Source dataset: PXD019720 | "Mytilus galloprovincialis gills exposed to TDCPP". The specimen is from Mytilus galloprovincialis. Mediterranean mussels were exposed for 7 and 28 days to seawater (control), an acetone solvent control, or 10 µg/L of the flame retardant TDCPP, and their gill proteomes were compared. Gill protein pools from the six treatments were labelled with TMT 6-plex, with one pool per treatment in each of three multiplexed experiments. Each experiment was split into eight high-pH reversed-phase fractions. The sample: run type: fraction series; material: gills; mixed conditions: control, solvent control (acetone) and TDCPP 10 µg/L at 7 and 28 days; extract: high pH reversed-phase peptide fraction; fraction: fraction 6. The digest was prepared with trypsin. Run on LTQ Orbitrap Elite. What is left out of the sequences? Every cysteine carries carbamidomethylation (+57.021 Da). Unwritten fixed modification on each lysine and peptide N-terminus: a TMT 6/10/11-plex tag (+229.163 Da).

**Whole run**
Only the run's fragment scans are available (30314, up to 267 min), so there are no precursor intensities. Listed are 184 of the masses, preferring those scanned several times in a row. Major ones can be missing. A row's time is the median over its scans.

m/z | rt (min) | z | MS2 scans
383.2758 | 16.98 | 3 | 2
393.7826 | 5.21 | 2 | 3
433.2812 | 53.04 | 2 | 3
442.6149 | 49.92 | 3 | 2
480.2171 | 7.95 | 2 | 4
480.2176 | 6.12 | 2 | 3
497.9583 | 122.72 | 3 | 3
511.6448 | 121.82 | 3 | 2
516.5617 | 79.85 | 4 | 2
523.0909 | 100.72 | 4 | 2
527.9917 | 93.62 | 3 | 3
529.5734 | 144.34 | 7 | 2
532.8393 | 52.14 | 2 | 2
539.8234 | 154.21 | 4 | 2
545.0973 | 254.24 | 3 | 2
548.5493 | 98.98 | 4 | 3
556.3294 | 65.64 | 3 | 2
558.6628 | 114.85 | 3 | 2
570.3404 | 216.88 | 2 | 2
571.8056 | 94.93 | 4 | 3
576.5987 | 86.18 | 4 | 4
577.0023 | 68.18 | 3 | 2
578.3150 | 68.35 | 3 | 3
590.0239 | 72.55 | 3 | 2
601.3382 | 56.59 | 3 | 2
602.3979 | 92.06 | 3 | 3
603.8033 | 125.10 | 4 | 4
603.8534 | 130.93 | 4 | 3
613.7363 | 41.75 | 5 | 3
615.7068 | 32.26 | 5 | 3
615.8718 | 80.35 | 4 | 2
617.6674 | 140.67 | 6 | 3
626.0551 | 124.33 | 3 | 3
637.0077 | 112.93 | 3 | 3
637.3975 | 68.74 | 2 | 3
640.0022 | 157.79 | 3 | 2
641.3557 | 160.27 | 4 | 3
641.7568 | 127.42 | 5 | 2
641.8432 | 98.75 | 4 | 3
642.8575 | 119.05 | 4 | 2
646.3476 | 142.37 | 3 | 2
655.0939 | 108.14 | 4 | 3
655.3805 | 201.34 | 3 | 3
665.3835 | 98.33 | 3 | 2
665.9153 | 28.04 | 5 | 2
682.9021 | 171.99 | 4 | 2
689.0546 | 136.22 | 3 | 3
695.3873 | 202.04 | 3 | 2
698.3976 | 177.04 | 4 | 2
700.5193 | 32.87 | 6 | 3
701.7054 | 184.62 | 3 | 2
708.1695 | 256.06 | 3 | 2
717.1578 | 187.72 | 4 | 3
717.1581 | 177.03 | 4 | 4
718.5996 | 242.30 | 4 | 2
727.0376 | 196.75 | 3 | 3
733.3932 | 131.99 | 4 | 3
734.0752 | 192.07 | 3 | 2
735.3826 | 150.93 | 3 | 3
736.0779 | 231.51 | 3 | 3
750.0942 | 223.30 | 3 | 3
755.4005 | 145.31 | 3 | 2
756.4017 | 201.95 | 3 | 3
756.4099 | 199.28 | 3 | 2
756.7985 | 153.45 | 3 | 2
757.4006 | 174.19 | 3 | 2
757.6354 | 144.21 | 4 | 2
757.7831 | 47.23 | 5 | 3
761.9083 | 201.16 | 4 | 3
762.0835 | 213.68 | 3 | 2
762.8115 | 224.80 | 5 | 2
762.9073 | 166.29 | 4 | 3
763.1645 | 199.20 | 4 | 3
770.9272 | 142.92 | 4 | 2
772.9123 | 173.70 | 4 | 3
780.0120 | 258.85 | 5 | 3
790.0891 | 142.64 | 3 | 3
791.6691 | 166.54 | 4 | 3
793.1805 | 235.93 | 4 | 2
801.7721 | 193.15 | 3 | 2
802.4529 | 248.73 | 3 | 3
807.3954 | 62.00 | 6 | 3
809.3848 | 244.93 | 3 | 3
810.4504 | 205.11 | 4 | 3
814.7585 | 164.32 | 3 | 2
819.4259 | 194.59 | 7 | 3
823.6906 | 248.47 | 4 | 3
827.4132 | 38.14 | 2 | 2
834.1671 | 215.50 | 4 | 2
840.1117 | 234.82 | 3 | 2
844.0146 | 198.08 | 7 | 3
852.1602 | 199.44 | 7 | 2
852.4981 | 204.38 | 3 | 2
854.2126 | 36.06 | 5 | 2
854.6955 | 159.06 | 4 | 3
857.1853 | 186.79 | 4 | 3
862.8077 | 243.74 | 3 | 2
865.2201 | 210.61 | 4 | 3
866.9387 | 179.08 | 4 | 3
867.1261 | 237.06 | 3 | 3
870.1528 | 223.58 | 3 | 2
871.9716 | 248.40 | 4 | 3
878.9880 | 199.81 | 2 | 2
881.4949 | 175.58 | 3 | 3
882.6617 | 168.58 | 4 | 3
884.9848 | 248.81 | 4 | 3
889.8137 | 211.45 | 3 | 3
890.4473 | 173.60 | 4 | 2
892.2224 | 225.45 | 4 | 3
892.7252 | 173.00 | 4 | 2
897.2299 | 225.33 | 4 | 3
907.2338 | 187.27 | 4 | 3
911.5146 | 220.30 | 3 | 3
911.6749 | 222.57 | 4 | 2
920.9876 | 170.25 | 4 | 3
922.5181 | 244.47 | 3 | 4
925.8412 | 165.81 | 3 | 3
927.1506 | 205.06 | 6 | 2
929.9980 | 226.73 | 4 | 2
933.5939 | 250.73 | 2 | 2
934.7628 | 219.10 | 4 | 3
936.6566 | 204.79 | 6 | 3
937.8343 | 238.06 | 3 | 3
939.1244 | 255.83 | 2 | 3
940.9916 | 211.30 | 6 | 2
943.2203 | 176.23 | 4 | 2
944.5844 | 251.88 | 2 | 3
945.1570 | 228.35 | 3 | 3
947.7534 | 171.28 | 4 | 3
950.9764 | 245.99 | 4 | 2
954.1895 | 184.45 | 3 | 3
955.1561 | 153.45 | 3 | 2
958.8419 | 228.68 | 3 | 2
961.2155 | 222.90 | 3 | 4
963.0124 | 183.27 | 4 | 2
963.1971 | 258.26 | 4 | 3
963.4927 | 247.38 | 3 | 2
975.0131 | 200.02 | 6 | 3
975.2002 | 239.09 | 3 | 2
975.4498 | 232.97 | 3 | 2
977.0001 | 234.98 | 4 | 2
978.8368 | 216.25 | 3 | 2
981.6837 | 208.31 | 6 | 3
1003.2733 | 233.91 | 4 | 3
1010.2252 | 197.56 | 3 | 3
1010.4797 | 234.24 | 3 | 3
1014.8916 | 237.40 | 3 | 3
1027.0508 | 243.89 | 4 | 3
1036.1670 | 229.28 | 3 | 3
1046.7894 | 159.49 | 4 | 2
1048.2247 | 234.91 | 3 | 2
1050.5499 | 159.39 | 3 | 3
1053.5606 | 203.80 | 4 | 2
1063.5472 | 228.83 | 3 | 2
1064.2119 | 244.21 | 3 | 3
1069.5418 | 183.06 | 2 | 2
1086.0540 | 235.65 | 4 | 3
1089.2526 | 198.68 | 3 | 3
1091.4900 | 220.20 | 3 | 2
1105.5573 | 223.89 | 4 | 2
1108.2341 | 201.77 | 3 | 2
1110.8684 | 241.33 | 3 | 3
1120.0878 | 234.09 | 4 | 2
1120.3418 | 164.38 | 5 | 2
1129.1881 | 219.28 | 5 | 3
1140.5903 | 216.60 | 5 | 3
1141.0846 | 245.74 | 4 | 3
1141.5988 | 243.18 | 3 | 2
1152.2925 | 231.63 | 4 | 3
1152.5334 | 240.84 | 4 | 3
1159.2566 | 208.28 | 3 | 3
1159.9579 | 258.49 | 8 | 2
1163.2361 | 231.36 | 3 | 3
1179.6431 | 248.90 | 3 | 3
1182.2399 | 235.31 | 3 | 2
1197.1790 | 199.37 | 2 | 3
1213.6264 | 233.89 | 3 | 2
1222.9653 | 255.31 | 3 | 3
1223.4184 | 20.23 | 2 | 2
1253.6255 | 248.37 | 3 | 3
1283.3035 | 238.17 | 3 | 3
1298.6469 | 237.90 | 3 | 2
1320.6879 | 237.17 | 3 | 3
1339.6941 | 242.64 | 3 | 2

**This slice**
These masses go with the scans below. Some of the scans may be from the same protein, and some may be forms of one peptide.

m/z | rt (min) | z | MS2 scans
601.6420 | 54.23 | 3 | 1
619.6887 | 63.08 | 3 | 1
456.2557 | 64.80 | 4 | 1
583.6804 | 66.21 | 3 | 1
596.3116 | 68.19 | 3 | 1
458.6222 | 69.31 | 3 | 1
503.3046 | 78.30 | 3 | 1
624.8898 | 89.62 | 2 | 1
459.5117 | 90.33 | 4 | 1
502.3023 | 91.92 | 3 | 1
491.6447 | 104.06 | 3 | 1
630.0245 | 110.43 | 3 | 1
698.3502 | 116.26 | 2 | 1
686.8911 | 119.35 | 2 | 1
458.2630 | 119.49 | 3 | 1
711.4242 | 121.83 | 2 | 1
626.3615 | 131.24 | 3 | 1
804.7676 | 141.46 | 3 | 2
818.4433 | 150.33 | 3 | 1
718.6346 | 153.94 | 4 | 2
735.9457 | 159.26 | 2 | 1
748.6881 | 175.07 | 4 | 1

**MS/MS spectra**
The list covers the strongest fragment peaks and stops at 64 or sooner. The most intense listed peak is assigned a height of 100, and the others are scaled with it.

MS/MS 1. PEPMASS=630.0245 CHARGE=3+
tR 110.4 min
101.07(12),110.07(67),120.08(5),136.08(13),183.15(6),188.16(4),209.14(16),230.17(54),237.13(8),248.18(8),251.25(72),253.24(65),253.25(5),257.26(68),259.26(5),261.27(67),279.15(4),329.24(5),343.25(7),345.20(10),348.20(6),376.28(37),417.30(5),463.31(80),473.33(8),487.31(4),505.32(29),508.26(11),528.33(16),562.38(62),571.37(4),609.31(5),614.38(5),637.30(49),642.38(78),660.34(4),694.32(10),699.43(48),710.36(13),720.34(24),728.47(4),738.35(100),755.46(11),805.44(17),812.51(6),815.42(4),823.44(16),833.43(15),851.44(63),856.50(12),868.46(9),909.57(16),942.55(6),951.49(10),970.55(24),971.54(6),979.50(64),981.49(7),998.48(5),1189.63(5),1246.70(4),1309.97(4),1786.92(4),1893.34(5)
Fragment annotation: y_1 (376.28); y_2 (505.32); y_4 (805.44); b_1 (343.25); b_3 (528.33); b_4 (642.38); b_5 (755.46); b_6 (856.50); b_7 (970.55); b_9 (1246.70); y_2-H2O (487.31); a_4 (614.38); a_7 (942.55); imm(Q) (101.07); imm(H) (110.07); imm(Y) (136.08); tag ion (230.17)
Candidate sequences: {"LGQNLTNIYHEK": "90%"}

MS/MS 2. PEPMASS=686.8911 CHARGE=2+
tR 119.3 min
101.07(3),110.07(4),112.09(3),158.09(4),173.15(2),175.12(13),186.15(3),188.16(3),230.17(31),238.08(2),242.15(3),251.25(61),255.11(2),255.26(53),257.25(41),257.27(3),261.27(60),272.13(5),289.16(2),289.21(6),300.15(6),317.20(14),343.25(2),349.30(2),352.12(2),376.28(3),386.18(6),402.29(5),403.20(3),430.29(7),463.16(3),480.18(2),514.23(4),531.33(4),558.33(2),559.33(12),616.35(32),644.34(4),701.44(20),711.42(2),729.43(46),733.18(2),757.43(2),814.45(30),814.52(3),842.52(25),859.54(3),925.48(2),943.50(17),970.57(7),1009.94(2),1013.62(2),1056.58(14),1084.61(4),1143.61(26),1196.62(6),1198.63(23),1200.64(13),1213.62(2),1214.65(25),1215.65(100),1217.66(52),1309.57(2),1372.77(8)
Fragment annotation: y_1 (175.12); y_2 (289.16); y_3 (403.20); y_5 (644.34); y_6 (757.43); y_7 (814.45); y_8 (943.50); y_9 (1056.58); b_1 (317.20); b_2 (430.29); b_3 (559.33); b_4 (616.35); b_5 (729.43); b_6 (842.52); b_7 (970.57); b_8 (1084.61); y_1-NH3 (158.09); y_2-NH3 (272.13); y_3-NH3 (386.18); y_4-NH3 (514.23); y_8-H2O (925.48); b_5-H2O (711.42); a_1 (289.21); a_2 (402.29); a_3 (531.33); a_5 (701.44); a_6 (814.52); prec (1372.77); int. LEG (300.15); imm(Q) (101.07); imm(R-NH3) (112.09); tag ion (230.17)
Candidate sequences: {"SLEGLLQNNR": "99%"}

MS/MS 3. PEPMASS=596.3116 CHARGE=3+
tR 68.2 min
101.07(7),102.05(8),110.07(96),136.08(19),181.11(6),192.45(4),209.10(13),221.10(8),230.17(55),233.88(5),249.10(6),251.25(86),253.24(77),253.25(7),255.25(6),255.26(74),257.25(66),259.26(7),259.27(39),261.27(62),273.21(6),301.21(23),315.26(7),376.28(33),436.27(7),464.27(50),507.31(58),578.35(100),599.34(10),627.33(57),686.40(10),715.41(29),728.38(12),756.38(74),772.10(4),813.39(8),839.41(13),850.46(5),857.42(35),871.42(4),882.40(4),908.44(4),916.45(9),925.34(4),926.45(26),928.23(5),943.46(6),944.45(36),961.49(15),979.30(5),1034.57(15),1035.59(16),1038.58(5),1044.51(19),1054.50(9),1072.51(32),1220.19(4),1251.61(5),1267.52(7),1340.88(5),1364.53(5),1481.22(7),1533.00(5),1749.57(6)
Fragment annotation: y_1 (376.28); y_2 (507.31); y_3 (578.35); y_4 (715.41); b_1 (301.21); b_2 (464.27); b_3 (627.33); b_4 (756.38); b_5 (857.42); b_6 (944.45); b_7 (1072.51); b_5-H2O (839.41); b_6-H2O (926.45); b_7-H2O (1054.50); a_1 (273.21); a_2 (436.27); a_3 (599.34); a_4 (728.38); a_6 (916.45); a_7 (1044.51); int. HA-CO (181.11); int. HA (209.10); imm(Q) (101.07); imm(E) (102.05); imm(H) (110.07); imm(Y) (136.08); tag ion (230.17)
Candidate sequences: {"AYYETSQHAMK": "99%"}

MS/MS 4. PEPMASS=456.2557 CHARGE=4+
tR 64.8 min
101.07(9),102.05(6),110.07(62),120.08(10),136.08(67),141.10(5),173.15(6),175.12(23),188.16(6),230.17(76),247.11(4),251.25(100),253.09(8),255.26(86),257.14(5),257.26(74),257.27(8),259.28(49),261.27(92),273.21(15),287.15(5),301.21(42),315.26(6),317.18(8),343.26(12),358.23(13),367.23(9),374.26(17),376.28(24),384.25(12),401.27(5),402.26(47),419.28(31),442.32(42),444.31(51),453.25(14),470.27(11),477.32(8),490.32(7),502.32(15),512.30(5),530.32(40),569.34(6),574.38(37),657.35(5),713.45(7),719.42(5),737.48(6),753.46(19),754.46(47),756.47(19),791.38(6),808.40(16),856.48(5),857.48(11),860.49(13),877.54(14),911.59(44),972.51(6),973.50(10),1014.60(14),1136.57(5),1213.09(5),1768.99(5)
Fragment annotation: y_1 (376.28); y_2 (477.32); y_3 (574.38); y_5 (877.54); y_6 (1014.60); b_1 (301.21); b_2 (402.26); b_3 (530.32); b_5 (808.40); y_4-NH3 (713.45); b_2-H2O (384.25); b_3-H2O (512.30); b_5-NH3 (791.38); a_1 (273.21); a_2 (374.26); a_3 (502.32); imm(Q) (101.07); imm(H) (110.07); imm(F) (120.08); imm(Y) (136.08); tag ion (230.17)
Candidate sequences: {"ATQYDHFRPTK": "99%"}

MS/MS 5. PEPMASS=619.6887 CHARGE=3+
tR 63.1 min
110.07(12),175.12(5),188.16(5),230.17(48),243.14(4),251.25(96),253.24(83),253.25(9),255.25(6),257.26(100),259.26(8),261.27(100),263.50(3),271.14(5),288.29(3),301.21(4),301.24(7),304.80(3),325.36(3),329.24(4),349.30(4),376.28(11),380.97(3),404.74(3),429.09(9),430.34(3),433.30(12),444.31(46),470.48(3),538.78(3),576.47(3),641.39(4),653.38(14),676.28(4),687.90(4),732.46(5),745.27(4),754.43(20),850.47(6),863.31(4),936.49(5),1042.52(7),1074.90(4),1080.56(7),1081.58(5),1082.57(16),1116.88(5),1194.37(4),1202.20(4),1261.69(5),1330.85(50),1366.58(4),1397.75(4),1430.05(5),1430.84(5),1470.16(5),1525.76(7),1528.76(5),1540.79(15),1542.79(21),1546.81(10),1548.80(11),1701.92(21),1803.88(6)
Fragment annotation: y_1 (376.28); y_2 (433.30); y_4 (653.38); y_5 (754.43); y_7 (1042.52); b_1 (329.24); b_7 (1261.69); a_1 (301.24); tag ion (230.17)
Candidate sequences: {"VKECQTGYGK": "90%"}

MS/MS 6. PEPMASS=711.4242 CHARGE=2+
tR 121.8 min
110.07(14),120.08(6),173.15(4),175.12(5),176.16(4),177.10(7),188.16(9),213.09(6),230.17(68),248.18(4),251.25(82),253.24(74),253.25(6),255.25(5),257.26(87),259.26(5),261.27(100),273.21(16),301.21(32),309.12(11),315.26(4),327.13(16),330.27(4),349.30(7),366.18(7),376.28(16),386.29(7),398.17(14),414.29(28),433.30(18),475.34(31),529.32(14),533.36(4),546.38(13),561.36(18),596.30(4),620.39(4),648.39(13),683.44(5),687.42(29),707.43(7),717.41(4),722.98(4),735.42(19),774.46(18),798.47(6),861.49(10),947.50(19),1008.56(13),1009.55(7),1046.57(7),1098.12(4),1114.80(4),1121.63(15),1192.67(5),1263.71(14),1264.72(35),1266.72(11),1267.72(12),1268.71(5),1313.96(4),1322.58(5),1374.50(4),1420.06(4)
Fragment annotation: y_1 (376.28); y_2 (475.34); y_4 (687.42); y_5 (774.46); y_6 (861.49); y_7 (1008.56); y_8 (1121.63); b_1 (301.21); b_2 (414.29); b_3 (561.36); b_4 (648.39); b_5 (735.42); b_7 (947.50); b_8 (1046.57); b_5-H2O (717.41); a_1 (273.21); a_2 (386.29); a_3 (533.36); a_4 (620.39); a_5 (707.43); imm(F) (120.08); tag ion (230.17)
Candidate sequences: {"ALFSSPDVK": "99%"}

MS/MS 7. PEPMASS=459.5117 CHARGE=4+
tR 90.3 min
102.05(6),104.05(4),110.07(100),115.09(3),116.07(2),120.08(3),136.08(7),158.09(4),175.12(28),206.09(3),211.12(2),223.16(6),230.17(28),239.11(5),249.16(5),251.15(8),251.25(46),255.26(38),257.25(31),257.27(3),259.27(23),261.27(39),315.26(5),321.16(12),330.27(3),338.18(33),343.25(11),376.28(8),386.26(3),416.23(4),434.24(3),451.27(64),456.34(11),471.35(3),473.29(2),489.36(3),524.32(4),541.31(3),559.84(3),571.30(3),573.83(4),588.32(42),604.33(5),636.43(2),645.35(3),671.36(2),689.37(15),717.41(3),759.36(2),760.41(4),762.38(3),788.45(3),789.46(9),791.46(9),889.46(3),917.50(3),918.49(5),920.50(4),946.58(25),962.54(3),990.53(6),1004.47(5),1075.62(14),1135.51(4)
Fragment annotation: y_1 (175.12); y_2 (338.18); y_3 (451.27); y_4 (588.32); y_5 (689.37); y_6 (760.41); y_7 (889.46); y_8 (1004.47); y_9 (1135.51); b_1 (343.25); b_4 (946.58); b_5 (1075.62); b_6²⁺ (573.83); y_1-NH3 (158.09); y_2-NH3 (321.16); y_3-NH3 (434.24); y_4-NH3 (571.30); y_5-H2O (671.36); a_1 (315.26); int. TH-CO (211.12); int. HL-CO (223.16); int. TH (239.11); int. HL (251.15); int. KMD (604.33); imm(E) (102.05); imm(M) (104.05); imm(H) (110.07); imm(Y) (136.08); tag ion (230.17)
Candidate sequences: {"LKMDEATHLYR": "99%"}

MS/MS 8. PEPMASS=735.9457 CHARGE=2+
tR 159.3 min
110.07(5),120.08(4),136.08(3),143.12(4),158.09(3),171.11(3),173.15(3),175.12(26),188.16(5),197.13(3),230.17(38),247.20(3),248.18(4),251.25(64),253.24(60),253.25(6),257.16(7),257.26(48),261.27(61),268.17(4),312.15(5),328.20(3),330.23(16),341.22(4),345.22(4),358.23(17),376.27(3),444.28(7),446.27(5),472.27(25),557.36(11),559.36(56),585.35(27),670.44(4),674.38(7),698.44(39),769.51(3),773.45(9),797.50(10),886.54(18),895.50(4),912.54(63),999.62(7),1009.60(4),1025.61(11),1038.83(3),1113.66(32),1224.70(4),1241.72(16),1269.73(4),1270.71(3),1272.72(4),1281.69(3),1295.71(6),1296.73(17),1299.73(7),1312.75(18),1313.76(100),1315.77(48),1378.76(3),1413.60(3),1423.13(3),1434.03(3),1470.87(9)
Fragment annotation: y_1 (175.12); y_3 (345.22); y_4 (446.27); y_5 (559.36); y_6 (674.38); y_7 (773.45); y_8 (886.54); y_9 (999.62); y_10 (1113.66); b_1 (358.23); b_2 (472.27); b_3 (585.35); b_4 (698.44); b_5 (797.50); b_6 (912.54); b_7 (1025.61); y_1-NH3 (158.09); y_2-NH3 (257.16); y_3-NH3 (328.20); b_6-NH3 (895.50); a_1 (330.23); a_2 (444.28); a_3 (557.36); a_4 (670.44); a_5 (769.51); prec (1470.87); int. AV-CO (143.12); int. AV (171.11); int. NLL (341.22); tag ion (230.17)
Candidate sequences: {"QNLLVDLTAVR": "99%"}

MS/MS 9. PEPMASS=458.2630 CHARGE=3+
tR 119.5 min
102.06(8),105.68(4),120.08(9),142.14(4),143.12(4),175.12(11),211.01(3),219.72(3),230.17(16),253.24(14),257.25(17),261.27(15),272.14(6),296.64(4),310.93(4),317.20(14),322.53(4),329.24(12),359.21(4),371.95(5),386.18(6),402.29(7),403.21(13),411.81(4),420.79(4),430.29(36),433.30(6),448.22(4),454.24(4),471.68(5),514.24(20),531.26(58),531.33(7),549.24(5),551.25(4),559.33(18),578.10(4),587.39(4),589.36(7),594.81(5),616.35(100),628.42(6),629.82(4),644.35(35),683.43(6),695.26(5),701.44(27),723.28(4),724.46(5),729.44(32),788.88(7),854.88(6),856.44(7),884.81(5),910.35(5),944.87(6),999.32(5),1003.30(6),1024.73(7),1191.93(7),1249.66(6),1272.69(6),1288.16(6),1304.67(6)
Same neutral mass as scan 2, in a different charge state and at about the same time. The peaks in common include that scan's b_1, b_2, b_3, b_4, b_5, y_1, y_3 and y_5.
Fragment annotation: y_1 (175.12); y_3 (403.21); y_4 (531.26); y_5 (644.35); b_1 (317.20); b_2 (430.29); b_3 (559.33); b_4 (616.35); b_5 (729.44); y_2-NH3 (272.14); y_3-NH3 (386.18); y_4-NH3 (514.24); a_2 (402.29); a_3 (531.33); a_5 (701.44); imm(E) (102.06); tag ion (230.17)
Candidate sequences: {"SLEGLLQNNR": "99%"}

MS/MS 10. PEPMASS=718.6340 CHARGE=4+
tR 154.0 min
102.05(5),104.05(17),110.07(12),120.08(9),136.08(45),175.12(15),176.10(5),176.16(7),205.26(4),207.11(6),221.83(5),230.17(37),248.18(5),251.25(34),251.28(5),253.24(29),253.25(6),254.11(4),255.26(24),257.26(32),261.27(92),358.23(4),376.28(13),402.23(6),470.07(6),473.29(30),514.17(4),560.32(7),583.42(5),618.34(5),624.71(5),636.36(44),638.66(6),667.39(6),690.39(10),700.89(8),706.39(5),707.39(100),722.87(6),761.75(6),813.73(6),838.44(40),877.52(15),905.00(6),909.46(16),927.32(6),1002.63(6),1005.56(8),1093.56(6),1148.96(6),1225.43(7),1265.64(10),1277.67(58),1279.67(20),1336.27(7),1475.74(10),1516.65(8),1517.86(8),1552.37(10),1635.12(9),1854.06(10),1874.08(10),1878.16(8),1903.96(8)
Fragment annotation: y_1 (175.12); y_5 (667.39); y_7 (877.52); b_3 (473.29); b_4 (636.36); b_5 (707.39); b_6 (838.44); b_7 (909.46); b_4-H2O (618.34); int. SDK (560.32); imm(E) (102.05); imm(M) (104.05); imm(H) (110.07); imm(F) (120.08); imm(Y) (136.08); tag ion (230.17)
Candidate sequences: {"AATYAMAYESFSDKPIHEILR": "90%"}

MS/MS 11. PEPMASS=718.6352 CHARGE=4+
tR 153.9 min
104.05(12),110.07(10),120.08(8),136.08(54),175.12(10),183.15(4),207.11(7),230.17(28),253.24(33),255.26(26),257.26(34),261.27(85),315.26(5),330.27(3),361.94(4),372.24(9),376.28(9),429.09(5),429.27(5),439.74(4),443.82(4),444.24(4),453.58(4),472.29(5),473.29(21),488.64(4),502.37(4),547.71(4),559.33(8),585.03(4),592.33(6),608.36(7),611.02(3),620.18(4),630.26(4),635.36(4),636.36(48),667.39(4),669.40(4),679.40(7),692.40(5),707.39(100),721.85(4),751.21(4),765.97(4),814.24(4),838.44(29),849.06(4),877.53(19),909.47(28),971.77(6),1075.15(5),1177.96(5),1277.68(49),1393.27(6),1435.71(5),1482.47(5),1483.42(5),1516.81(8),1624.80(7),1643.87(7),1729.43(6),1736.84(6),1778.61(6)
The same precursor as scan 10 and at about the same time. Recurring here: scan 10's b_3, b_4, b_5, b_6, b_7, y_1, y_5 and y_7.
Fragment annotation: y_1 (175.12); y_5 (667.39); y_7 (877.53); b_2 (372.24); b_3 (473.29); b_4 (636.36); b_5 (707.39); b_6 (838.44); b_7 (909.47); a_4 (608.36); a_5 (679.40); imm(M) (104.05); imm(H) (110.07); imm(F) (120.08); imm(Y) (136.08); tag ion (230.17)
Candidate sequences: {"AATYAMAYESFSDKPIHEILR": "90%"}

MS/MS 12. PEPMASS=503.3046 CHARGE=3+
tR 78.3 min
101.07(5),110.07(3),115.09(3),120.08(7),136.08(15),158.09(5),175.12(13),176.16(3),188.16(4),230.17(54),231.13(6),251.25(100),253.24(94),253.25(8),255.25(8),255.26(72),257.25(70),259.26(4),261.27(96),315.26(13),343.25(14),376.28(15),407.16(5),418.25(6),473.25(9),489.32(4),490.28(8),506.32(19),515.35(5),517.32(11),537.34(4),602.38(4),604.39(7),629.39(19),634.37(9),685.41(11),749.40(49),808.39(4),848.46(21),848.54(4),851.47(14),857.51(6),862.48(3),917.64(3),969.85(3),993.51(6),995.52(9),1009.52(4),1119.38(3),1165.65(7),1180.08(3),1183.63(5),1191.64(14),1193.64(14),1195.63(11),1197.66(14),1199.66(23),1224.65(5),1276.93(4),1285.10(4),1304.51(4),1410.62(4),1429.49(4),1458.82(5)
Fragment annotation: y_1 (376.28); y_7 (1165.65); b_1 (343.25); b_2 (506.32); b_3 (634.37); b_4 (749.40); b_5 (862.48); y_2-NH3 (515.35); y_3-NH3 (629.39); y_5-NH3 (857.51); a_1 (315.26); imm(Q) (101.07); imm(Y) (136.08); tag ion (230.17)
Candidate sequences: {"IYQDINRK": "98%"}

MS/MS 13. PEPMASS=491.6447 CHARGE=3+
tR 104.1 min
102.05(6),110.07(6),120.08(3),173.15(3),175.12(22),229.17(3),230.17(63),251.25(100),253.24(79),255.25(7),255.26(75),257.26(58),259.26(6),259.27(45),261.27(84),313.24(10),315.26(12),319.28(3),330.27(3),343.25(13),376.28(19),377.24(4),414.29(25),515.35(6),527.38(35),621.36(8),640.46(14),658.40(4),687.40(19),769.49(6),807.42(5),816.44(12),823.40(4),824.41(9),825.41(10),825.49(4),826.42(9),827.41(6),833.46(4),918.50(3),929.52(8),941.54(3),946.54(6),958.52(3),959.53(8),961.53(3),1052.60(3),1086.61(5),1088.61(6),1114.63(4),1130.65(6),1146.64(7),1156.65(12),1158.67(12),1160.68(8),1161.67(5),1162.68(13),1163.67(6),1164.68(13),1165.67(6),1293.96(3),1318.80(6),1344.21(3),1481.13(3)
Fragment annotation: y_1 (376.28); y_5 (833.46); b_1 (343.25); b_2 (414.29); b_3 (527.38); b_4 (640.46); y_2-NH3 (515.35); y_4-NH3 (687.40); y_5-NH3 (816.44); y_6-NH3 (929.52); a_1 (315.26); imm(E) (102.05); tag ion (230.17)
Candidate sequences: {"IALLEGDRK": "99%"}

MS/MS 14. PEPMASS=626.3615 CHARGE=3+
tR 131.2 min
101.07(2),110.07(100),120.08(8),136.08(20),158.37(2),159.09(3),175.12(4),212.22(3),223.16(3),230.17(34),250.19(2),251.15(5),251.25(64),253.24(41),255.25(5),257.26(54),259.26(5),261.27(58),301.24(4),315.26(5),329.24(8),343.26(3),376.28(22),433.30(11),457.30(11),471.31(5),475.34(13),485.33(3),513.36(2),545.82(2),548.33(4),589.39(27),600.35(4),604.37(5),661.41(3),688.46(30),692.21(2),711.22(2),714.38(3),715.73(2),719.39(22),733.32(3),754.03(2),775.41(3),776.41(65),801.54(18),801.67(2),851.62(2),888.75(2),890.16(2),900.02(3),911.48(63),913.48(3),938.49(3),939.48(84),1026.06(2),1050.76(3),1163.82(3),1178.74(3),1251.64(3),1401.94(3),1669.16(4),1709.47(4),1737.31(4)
Fragment annotation: y_1 (376.28); y_2 (475.34); y_3 (589.39); y_4 (688.46); y_5 (801.54); b_1 (329.24); b_2 (457.30); b_3 (604.37); b_4 (719.39); b_5 (776.41); b_6 (939.48); a_1 (301.24); a_6 (911.48); int. HL-CO (223.16); int. HL (251.15); imm(Q) (101.07); imm(H) (110.07); imm(F) (120.08); imm(Y) (136.08); tag ion (230.17)
Candidate sequences: {"VQFDGYHLVNVK": "99%"}

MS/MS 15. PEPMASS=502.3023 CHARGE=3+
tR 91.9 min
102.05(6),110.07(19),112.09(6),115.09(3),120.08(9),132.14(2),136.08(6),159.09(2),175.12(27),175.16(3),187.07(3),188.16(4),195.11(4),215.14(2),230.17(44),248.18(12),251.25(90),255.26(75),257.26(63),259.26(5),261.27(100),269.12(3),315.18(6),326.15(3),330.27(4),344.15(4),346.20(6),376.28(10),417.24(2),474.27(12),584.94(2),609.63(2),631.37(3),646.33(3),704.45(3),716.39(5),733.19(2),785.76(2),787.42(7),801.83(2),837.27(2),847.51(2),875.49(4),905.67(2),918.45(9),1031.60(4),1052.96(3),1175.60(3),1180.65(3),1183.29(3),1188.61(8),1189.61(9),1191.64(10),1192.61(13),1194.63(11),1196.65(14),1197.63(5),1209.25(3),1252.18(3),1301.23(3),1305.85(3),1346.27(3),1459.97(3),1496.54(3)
Fragment annotation: y_1 (175.12); y_4 (474.27); y_6 (716.39); y_7 (787.42); y_8 (918.45); b_5 (1031.60); y_3-NH3 (344.15); imm(E) (102.05); imm(R-NH3) (112.09)
Candidate sequences: {"KMALELGER": "90%"}

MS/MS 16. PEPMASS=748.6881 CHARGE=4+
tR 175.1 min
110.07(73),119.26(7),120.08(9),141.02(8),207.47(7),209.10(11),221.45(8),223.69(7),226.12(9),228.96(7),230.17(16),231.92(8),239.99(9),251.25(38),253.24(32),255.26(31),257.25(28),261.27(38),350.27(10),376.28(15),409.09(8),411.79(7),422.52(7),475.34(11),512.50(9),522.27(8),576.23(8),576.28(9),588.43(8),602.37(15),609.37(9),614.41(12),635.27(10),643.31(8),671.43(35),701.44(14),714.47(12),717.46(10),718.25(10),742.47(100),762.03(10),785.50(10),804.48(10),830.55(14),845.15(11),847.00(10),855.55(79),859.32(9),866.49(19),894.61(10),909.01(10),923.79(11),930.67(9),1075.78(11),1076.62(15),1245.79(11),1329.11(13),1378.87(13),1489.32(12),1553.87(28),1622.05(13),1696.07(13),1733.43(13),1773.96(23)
Fragment annotation: y_1 (376.28); y_3 (602.37); y_4 (701.44); y_11 (1553.87); b_4 (614.41); b_5 (671.43); b_6 (742.47); b_7 (855.55); a_6 (714.47); int. PLEIR (609.37); imm(H) (110.07); tag ion (230.17)
Candidate sequences: {"VATLGALHALYVPLEIREDVPEK": "90%"}

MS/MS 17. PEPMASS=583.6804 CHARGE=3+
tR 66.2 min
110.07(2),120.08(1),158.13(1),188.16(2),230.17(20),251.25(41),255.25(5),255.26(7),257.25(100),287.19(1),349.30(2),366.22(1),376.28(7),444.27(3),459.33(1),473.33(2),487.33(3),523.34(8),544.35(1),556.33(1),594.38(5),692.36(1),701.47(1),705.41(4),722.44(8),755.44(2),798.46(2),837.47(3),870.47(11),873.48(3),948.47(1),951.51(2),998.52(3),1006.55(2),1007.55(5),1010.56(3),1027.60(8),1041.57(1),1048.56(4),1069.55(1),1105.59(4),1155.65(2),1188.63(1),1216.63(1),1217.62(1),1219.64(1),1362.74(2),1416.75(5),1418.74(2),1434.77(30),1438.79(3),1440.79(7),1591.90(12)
Fragment annotation: y_1 (376.28); y_2 (523.34); y_3 (594.38); y_4 (722.44); y_5 (837.47); y_6 (951.51); y_7 (1048.56); y_8 (1105.59); b_1 (287.19); b_3 (701.47); b_6 (1027.60); b_7 (1155.65); y_4-NH3 (705.41); b_6-NH3 (1010.56); imm(F) (120.08); tag ion (230.17)
Candidate sequences: {"GKGPNDQAFK": "75%"}

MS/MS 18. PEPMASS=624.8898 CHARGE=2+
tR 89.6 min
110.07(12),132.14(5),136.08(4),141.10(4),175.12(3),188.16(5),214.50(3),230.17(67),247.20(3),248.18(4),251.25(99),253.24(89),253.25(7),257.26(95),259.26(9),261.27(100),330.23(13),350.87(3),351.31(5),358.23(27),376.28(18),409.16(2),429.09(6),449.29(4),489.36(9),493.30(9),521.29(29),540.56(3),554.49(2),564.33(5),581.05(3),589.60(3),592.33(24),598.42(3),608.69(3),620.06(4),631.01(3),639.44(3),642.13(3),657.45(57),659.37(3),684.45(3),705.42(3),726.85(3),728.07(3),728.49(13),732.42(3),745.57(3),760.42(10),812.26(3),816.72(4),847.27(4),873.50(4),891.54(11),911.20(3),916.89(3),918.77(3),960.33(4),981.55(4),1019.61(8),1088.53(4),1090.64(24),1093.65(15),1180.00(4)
Fragment annotation: y_1 (376.28); y_2 (489.36); y_4 (657.45); y_5 (728.49); y_6 (891.54); b_1 (358.23); b_2 (521.29); b_3 (592.33); b_5 (760.42); b_6 (873.50); y_4-H2O (639.44); a_1 (330.23); a_2 (493.30); a_3 (564.33); a_5 (732.42); imm(Y) (136.08); tag ion (230.17)
Candidate sequences: {"QYAPALK": "99%"}

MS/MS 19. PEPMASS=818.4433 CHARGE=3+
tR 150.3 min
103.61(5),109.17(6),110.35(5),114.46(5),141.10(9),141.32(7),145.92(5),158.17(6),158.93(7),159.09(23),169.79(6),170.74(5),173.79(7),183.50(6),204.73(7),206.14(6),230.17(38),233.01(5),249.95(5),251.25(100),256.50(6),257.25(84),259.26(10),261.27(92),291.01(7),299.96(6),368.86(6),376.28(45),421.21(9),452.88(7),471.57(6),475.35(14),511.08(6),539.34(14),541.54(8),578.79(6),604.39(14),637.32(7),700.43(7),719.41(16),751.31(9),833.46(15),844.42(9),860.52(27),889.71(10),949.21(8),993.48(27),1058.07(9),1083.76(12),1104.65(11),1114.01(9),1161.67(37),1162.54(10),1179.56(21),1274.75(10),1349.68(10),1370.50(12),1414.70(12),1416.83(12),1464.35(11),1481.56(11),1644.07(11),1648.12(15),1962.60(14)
Fragment annotation: y_1 (376.28); y_2 (475.35); y_3 (604.39); y_4 (719.41); y_5 (833.46); y_6 (993.48); y_7 (1179.56); y_9 (1349.68); b_4 (860.52); b_6 (1104.65); b_7 (1161.67); b_8 (1274.75); y_7-NH3 (1162.54); imm(W) (159.09); tag ion (230.17)
Candidate sequences: {"SKADLMGIWCNDEVK": "99%"}

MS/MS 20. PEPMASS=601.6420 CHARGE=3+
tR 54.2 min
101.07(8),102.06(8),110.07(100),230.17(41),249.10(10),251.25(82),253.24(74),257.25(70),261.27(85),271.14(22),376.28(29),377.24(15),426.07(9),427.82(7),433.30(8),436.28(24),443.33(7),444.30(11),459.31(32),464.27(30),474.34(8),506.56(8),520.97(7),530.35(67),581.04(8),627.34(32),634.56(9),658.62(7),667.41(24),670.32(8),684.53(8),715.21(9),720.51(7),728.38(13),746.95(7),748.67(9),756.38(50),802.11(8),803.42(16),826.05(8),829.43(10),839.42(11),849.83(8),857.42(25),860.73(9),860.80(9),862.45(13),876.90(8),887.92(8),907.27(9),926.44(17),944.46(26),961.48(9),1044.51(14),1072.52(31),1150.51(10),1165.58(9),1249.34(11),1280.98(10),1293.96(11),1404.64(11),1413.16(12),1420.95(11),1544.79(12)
Against scan 3, the neutral mass is about 15.99 Da heavier. Shared peaks include scan 3's b_2, b_3, b_4, b_5, b_6, b_7 and y_1.
Fragment annotation: y_1 (376.28); b_2 (464.27); b_3 (627.34); b_4 (756.38); b_5 (857.42); b_6 (944.46); b_7 (1072.52); y_2-CH4SO (459.31); y_3-CH4SO (530.35); y_4-CH4SO (667.41); b_5-H2O (839.42); b_6-H2O (926.44); a_2 (436.28); a_4 (728.38); a_5 (829.43); a_7 (1044.51); imm(Q) (101.07); imm(E) (102.06); imm(H) (110.07); tag ion (230.17)
Candidate sequences: {"AYYETSQHAM(ox)K": "98%"}

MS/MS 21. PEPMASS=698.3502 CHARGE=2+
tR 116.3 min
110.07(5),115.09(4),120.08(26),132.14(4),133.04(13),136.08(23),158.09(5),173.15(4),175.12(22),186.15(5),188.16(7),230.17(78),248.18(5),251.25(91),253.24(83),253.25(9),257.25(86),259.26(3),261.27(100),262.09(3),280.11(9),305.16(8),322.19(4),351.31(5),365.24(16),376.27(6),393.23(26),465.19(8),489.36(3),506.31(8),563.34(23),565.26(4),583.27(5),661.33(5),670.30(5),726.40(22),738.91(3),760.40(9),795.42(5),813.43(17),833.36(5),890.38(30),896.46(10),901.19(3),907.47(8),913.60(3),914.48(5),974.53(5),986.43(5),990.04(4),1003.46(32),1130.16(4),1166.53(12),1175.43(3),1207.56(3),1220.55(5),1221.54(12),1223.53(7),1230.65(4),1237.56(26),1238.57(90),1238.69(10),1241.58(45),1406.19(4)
Fragment annotation: y_1 (175.12); y_2 (322.19); y_4 (583.27); y_5 (670.30); y_6 (833.36); y_7 (890.38); y_8 (1003.46); b_1 (393.23); b_2 (506.31); b_3 (563.34); b_4 (726.40); b_5 (813.43); b_6 (914.48); y_1-NH3 (158.09); y_2-NH3 (305.16); y_3-NH3 (465.19); y_4-H2O (565.26); y_8-NH3 (986.43); b_5-H2O (795.42); b_6-H2O (896.46); a_1 (365.24); imm(F) (120.08); imm(C(cam)) (133.04); imm(Y) (136.08); tag ion (230.17)
Candidate sequences: {"YLGYSTCFR": "99%"}

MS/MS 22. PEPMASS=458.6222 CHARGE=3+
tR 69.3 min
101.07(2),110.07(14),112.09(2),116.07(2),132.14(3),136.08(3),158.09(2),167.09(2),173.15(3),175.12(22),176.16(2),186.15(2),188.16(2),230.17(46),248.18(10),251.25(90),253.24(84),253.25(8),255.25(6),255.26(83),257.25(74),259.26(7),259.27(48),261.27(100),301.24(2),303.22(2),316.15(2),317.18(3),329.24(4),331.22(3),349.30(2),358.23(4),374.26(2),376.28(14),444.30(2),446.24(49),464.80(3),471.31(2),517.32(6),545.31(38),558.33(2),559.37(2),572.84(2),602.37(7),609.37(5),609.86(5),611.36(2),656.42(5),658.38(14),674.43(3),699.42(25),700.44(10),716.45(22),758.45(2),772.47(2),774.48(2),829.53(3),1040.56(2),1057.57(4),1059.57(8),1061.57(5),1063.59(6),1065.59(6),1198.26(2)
Fragment annotation: y_1 (175.12); y_4 (716.45); y_5 (829.53); y_6²⁺ (464.80); b_1 (331.22); b_2 (446.24); b_3 (545.31); b_4 (658.38); y_1-NH3 (158.09); y_3-NH3 (602.37); y_4-NH3 (699.42); a_1 (303.22); a_3 (517.32); imm(R-NH3) (112.09); tag ion (230.17)
Candidate sequences: {"TDVIPSKR": "95%"}

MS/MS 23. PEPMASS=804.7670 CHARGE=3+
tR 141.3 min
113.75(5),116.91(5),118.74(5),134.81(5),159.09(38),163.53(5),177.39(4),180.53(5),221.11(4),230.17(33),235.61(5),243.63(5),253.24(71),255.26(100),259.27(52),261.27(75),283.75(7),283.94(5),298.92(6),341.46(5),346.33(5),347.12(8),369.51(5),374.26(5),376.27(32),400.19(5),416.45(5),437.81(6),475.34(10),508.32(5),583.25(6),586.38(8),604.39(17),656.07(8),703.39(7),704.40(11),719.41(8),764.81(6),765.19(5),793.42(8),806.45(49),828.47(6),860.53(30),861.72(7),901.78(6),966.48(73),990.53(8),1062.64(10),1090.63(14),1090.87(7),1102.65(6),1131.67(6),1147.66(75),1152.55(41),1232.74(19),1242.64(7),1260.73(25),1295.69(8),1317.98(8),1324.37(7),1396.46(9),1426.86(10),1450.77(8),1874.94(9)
Fragment annotation: y_1 (376.27); y_2 (475.34); y_3 (604.39); y_4 (719.41); y_5 (806.45); y_6 (966.48); y_7 (1152.55); b_4 (860.53); b_6 (1090.63); b_7 (1147.66); b_8 (1260.73); y_3-H2O (586.38); a_6 (1062.64); a_8 (1232.74); imm(W) (159.09); tag ion (230.17)
Candidate sequences: {"SKADVMGIWCSDEVK": "99%"}

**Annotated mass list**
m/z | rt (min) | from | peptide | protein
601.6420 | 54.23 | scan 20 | AYYETSQHAM(ox)K | ODAD1 central coiled coil region domain-containing protein (A0A8B6CX54)
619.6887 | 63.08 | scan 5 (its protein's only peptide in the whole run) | VKECQTGYGK | Uncharacterized protein (A0A8B6H5D0) (rests on one peptide)
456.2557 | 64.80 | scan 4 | ATQYDHFRPTK | NADH dehydrogenase [ubiquinone] 1 beta subcomplex subunit 4 (A0A8B6D1E5)
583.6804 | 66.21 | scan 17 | GKGPNDQAFK (uncertain) | -
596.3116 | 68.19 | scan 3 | AYYETSQHAMK | ODAD1 central coiled coil region domain-containing protein (A0A8B6CX54)
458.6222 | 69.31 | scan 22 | TDVIPSKR | Leucyl aminopeptidase (A0A8B6EFR5)
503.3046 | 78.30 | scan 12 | IYQDINRK | ODAD1 central coiled coil region domain-containing protein (A0A8B6CX54)
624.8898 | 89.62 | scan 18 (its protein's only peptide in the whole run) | QYAPALK | Tetratricopeptide repeat protein 30 (A0A8B6CPP5) (rests on one peptide)
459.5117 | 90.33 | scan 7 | LKMDEATHLYR | ODAD1 central coiled coil region domain-containing protein (A0A8B6CX54)
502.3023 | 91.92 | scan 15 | KMALELGER | Elongation factor Tu, mitochondrial (A0A8B6EGY0)
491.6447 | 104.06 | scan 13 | IALLEGDRK | ODAD1 central coiled coil region domain-containing protein (A0A8B6CX54)
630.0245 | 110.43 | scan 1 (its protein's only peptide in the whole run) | LGQNLTNIYHEK | Translation initiation factor 3 subunit J (A0A8B6BXP6) (rests on one peptide)
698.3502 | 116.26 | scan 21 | YLGYSTCFR | serine--tRNA ligase (A0A8B6DXE5)
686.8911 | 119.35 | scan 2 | SLEGLLQNNR | Fused (A0A8B6E5F5)
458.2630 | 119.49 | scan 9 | SLEGLLQNNR | Fused (A0A8B6E5F5)
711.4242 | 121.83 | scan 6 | ALFSSPDVK | DRBM domain-containing protein (A0A8B6D977)
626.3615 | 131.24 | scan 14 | VQFDGYHLVNVK | Uncharacterized protein (A0A8B6BKC2)
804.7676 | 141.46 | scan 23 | SKADVMGIWCSDEVK | Leucyl aminopeptidase (A0A8B6EFR5)
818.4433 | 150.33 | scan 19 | SKADLMGIWCNDEVK | a variant or close relative of Leucyl aminopeptidase (A0A8B6EFR5)
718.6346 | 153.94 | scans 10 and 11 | AATYAMAYESFSDKPIHEILR | DRBM domain-containing protein (A0A8B6D977)
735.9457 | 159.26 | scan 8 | QNLLVDLTAVR | Fused (A0A8B6E5F5)
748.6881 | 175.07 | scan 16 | VATLGALHALYVPLEIREDVPEK | Leucyl aminopeptidase (A0A8B6EFR5)

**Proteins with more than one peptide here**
- Scans 2, 8 and 9: 2 peptides of Fused (MGAL_10B022898, A0A8B6E5F5). These scans cover residues 1031-1041 and 1095-1104 of its 1267 residues.
- Scans 3, 7, 12, 13 and 20: 4 peptides of ODAD1 central coiled coil region domain-containing protein (MGAL_10B011298, A0A8B6CX54). These scans cover residues 24-43 and 168-186 of its 566 residues.
- Scans 6, 10 and 11: 2 peptides of DRBM domain-containing protein (MGAL_10B036641, A0A8B6D977). These scans cover residues 566-586 and 600-608 of its 1063 residues.
- Scans 16, 19, 22 and 23: 4 peptides of Leucyl aminopeptidase (MGAL_10B063438, A0A8B6EFR5) or of its close relatives.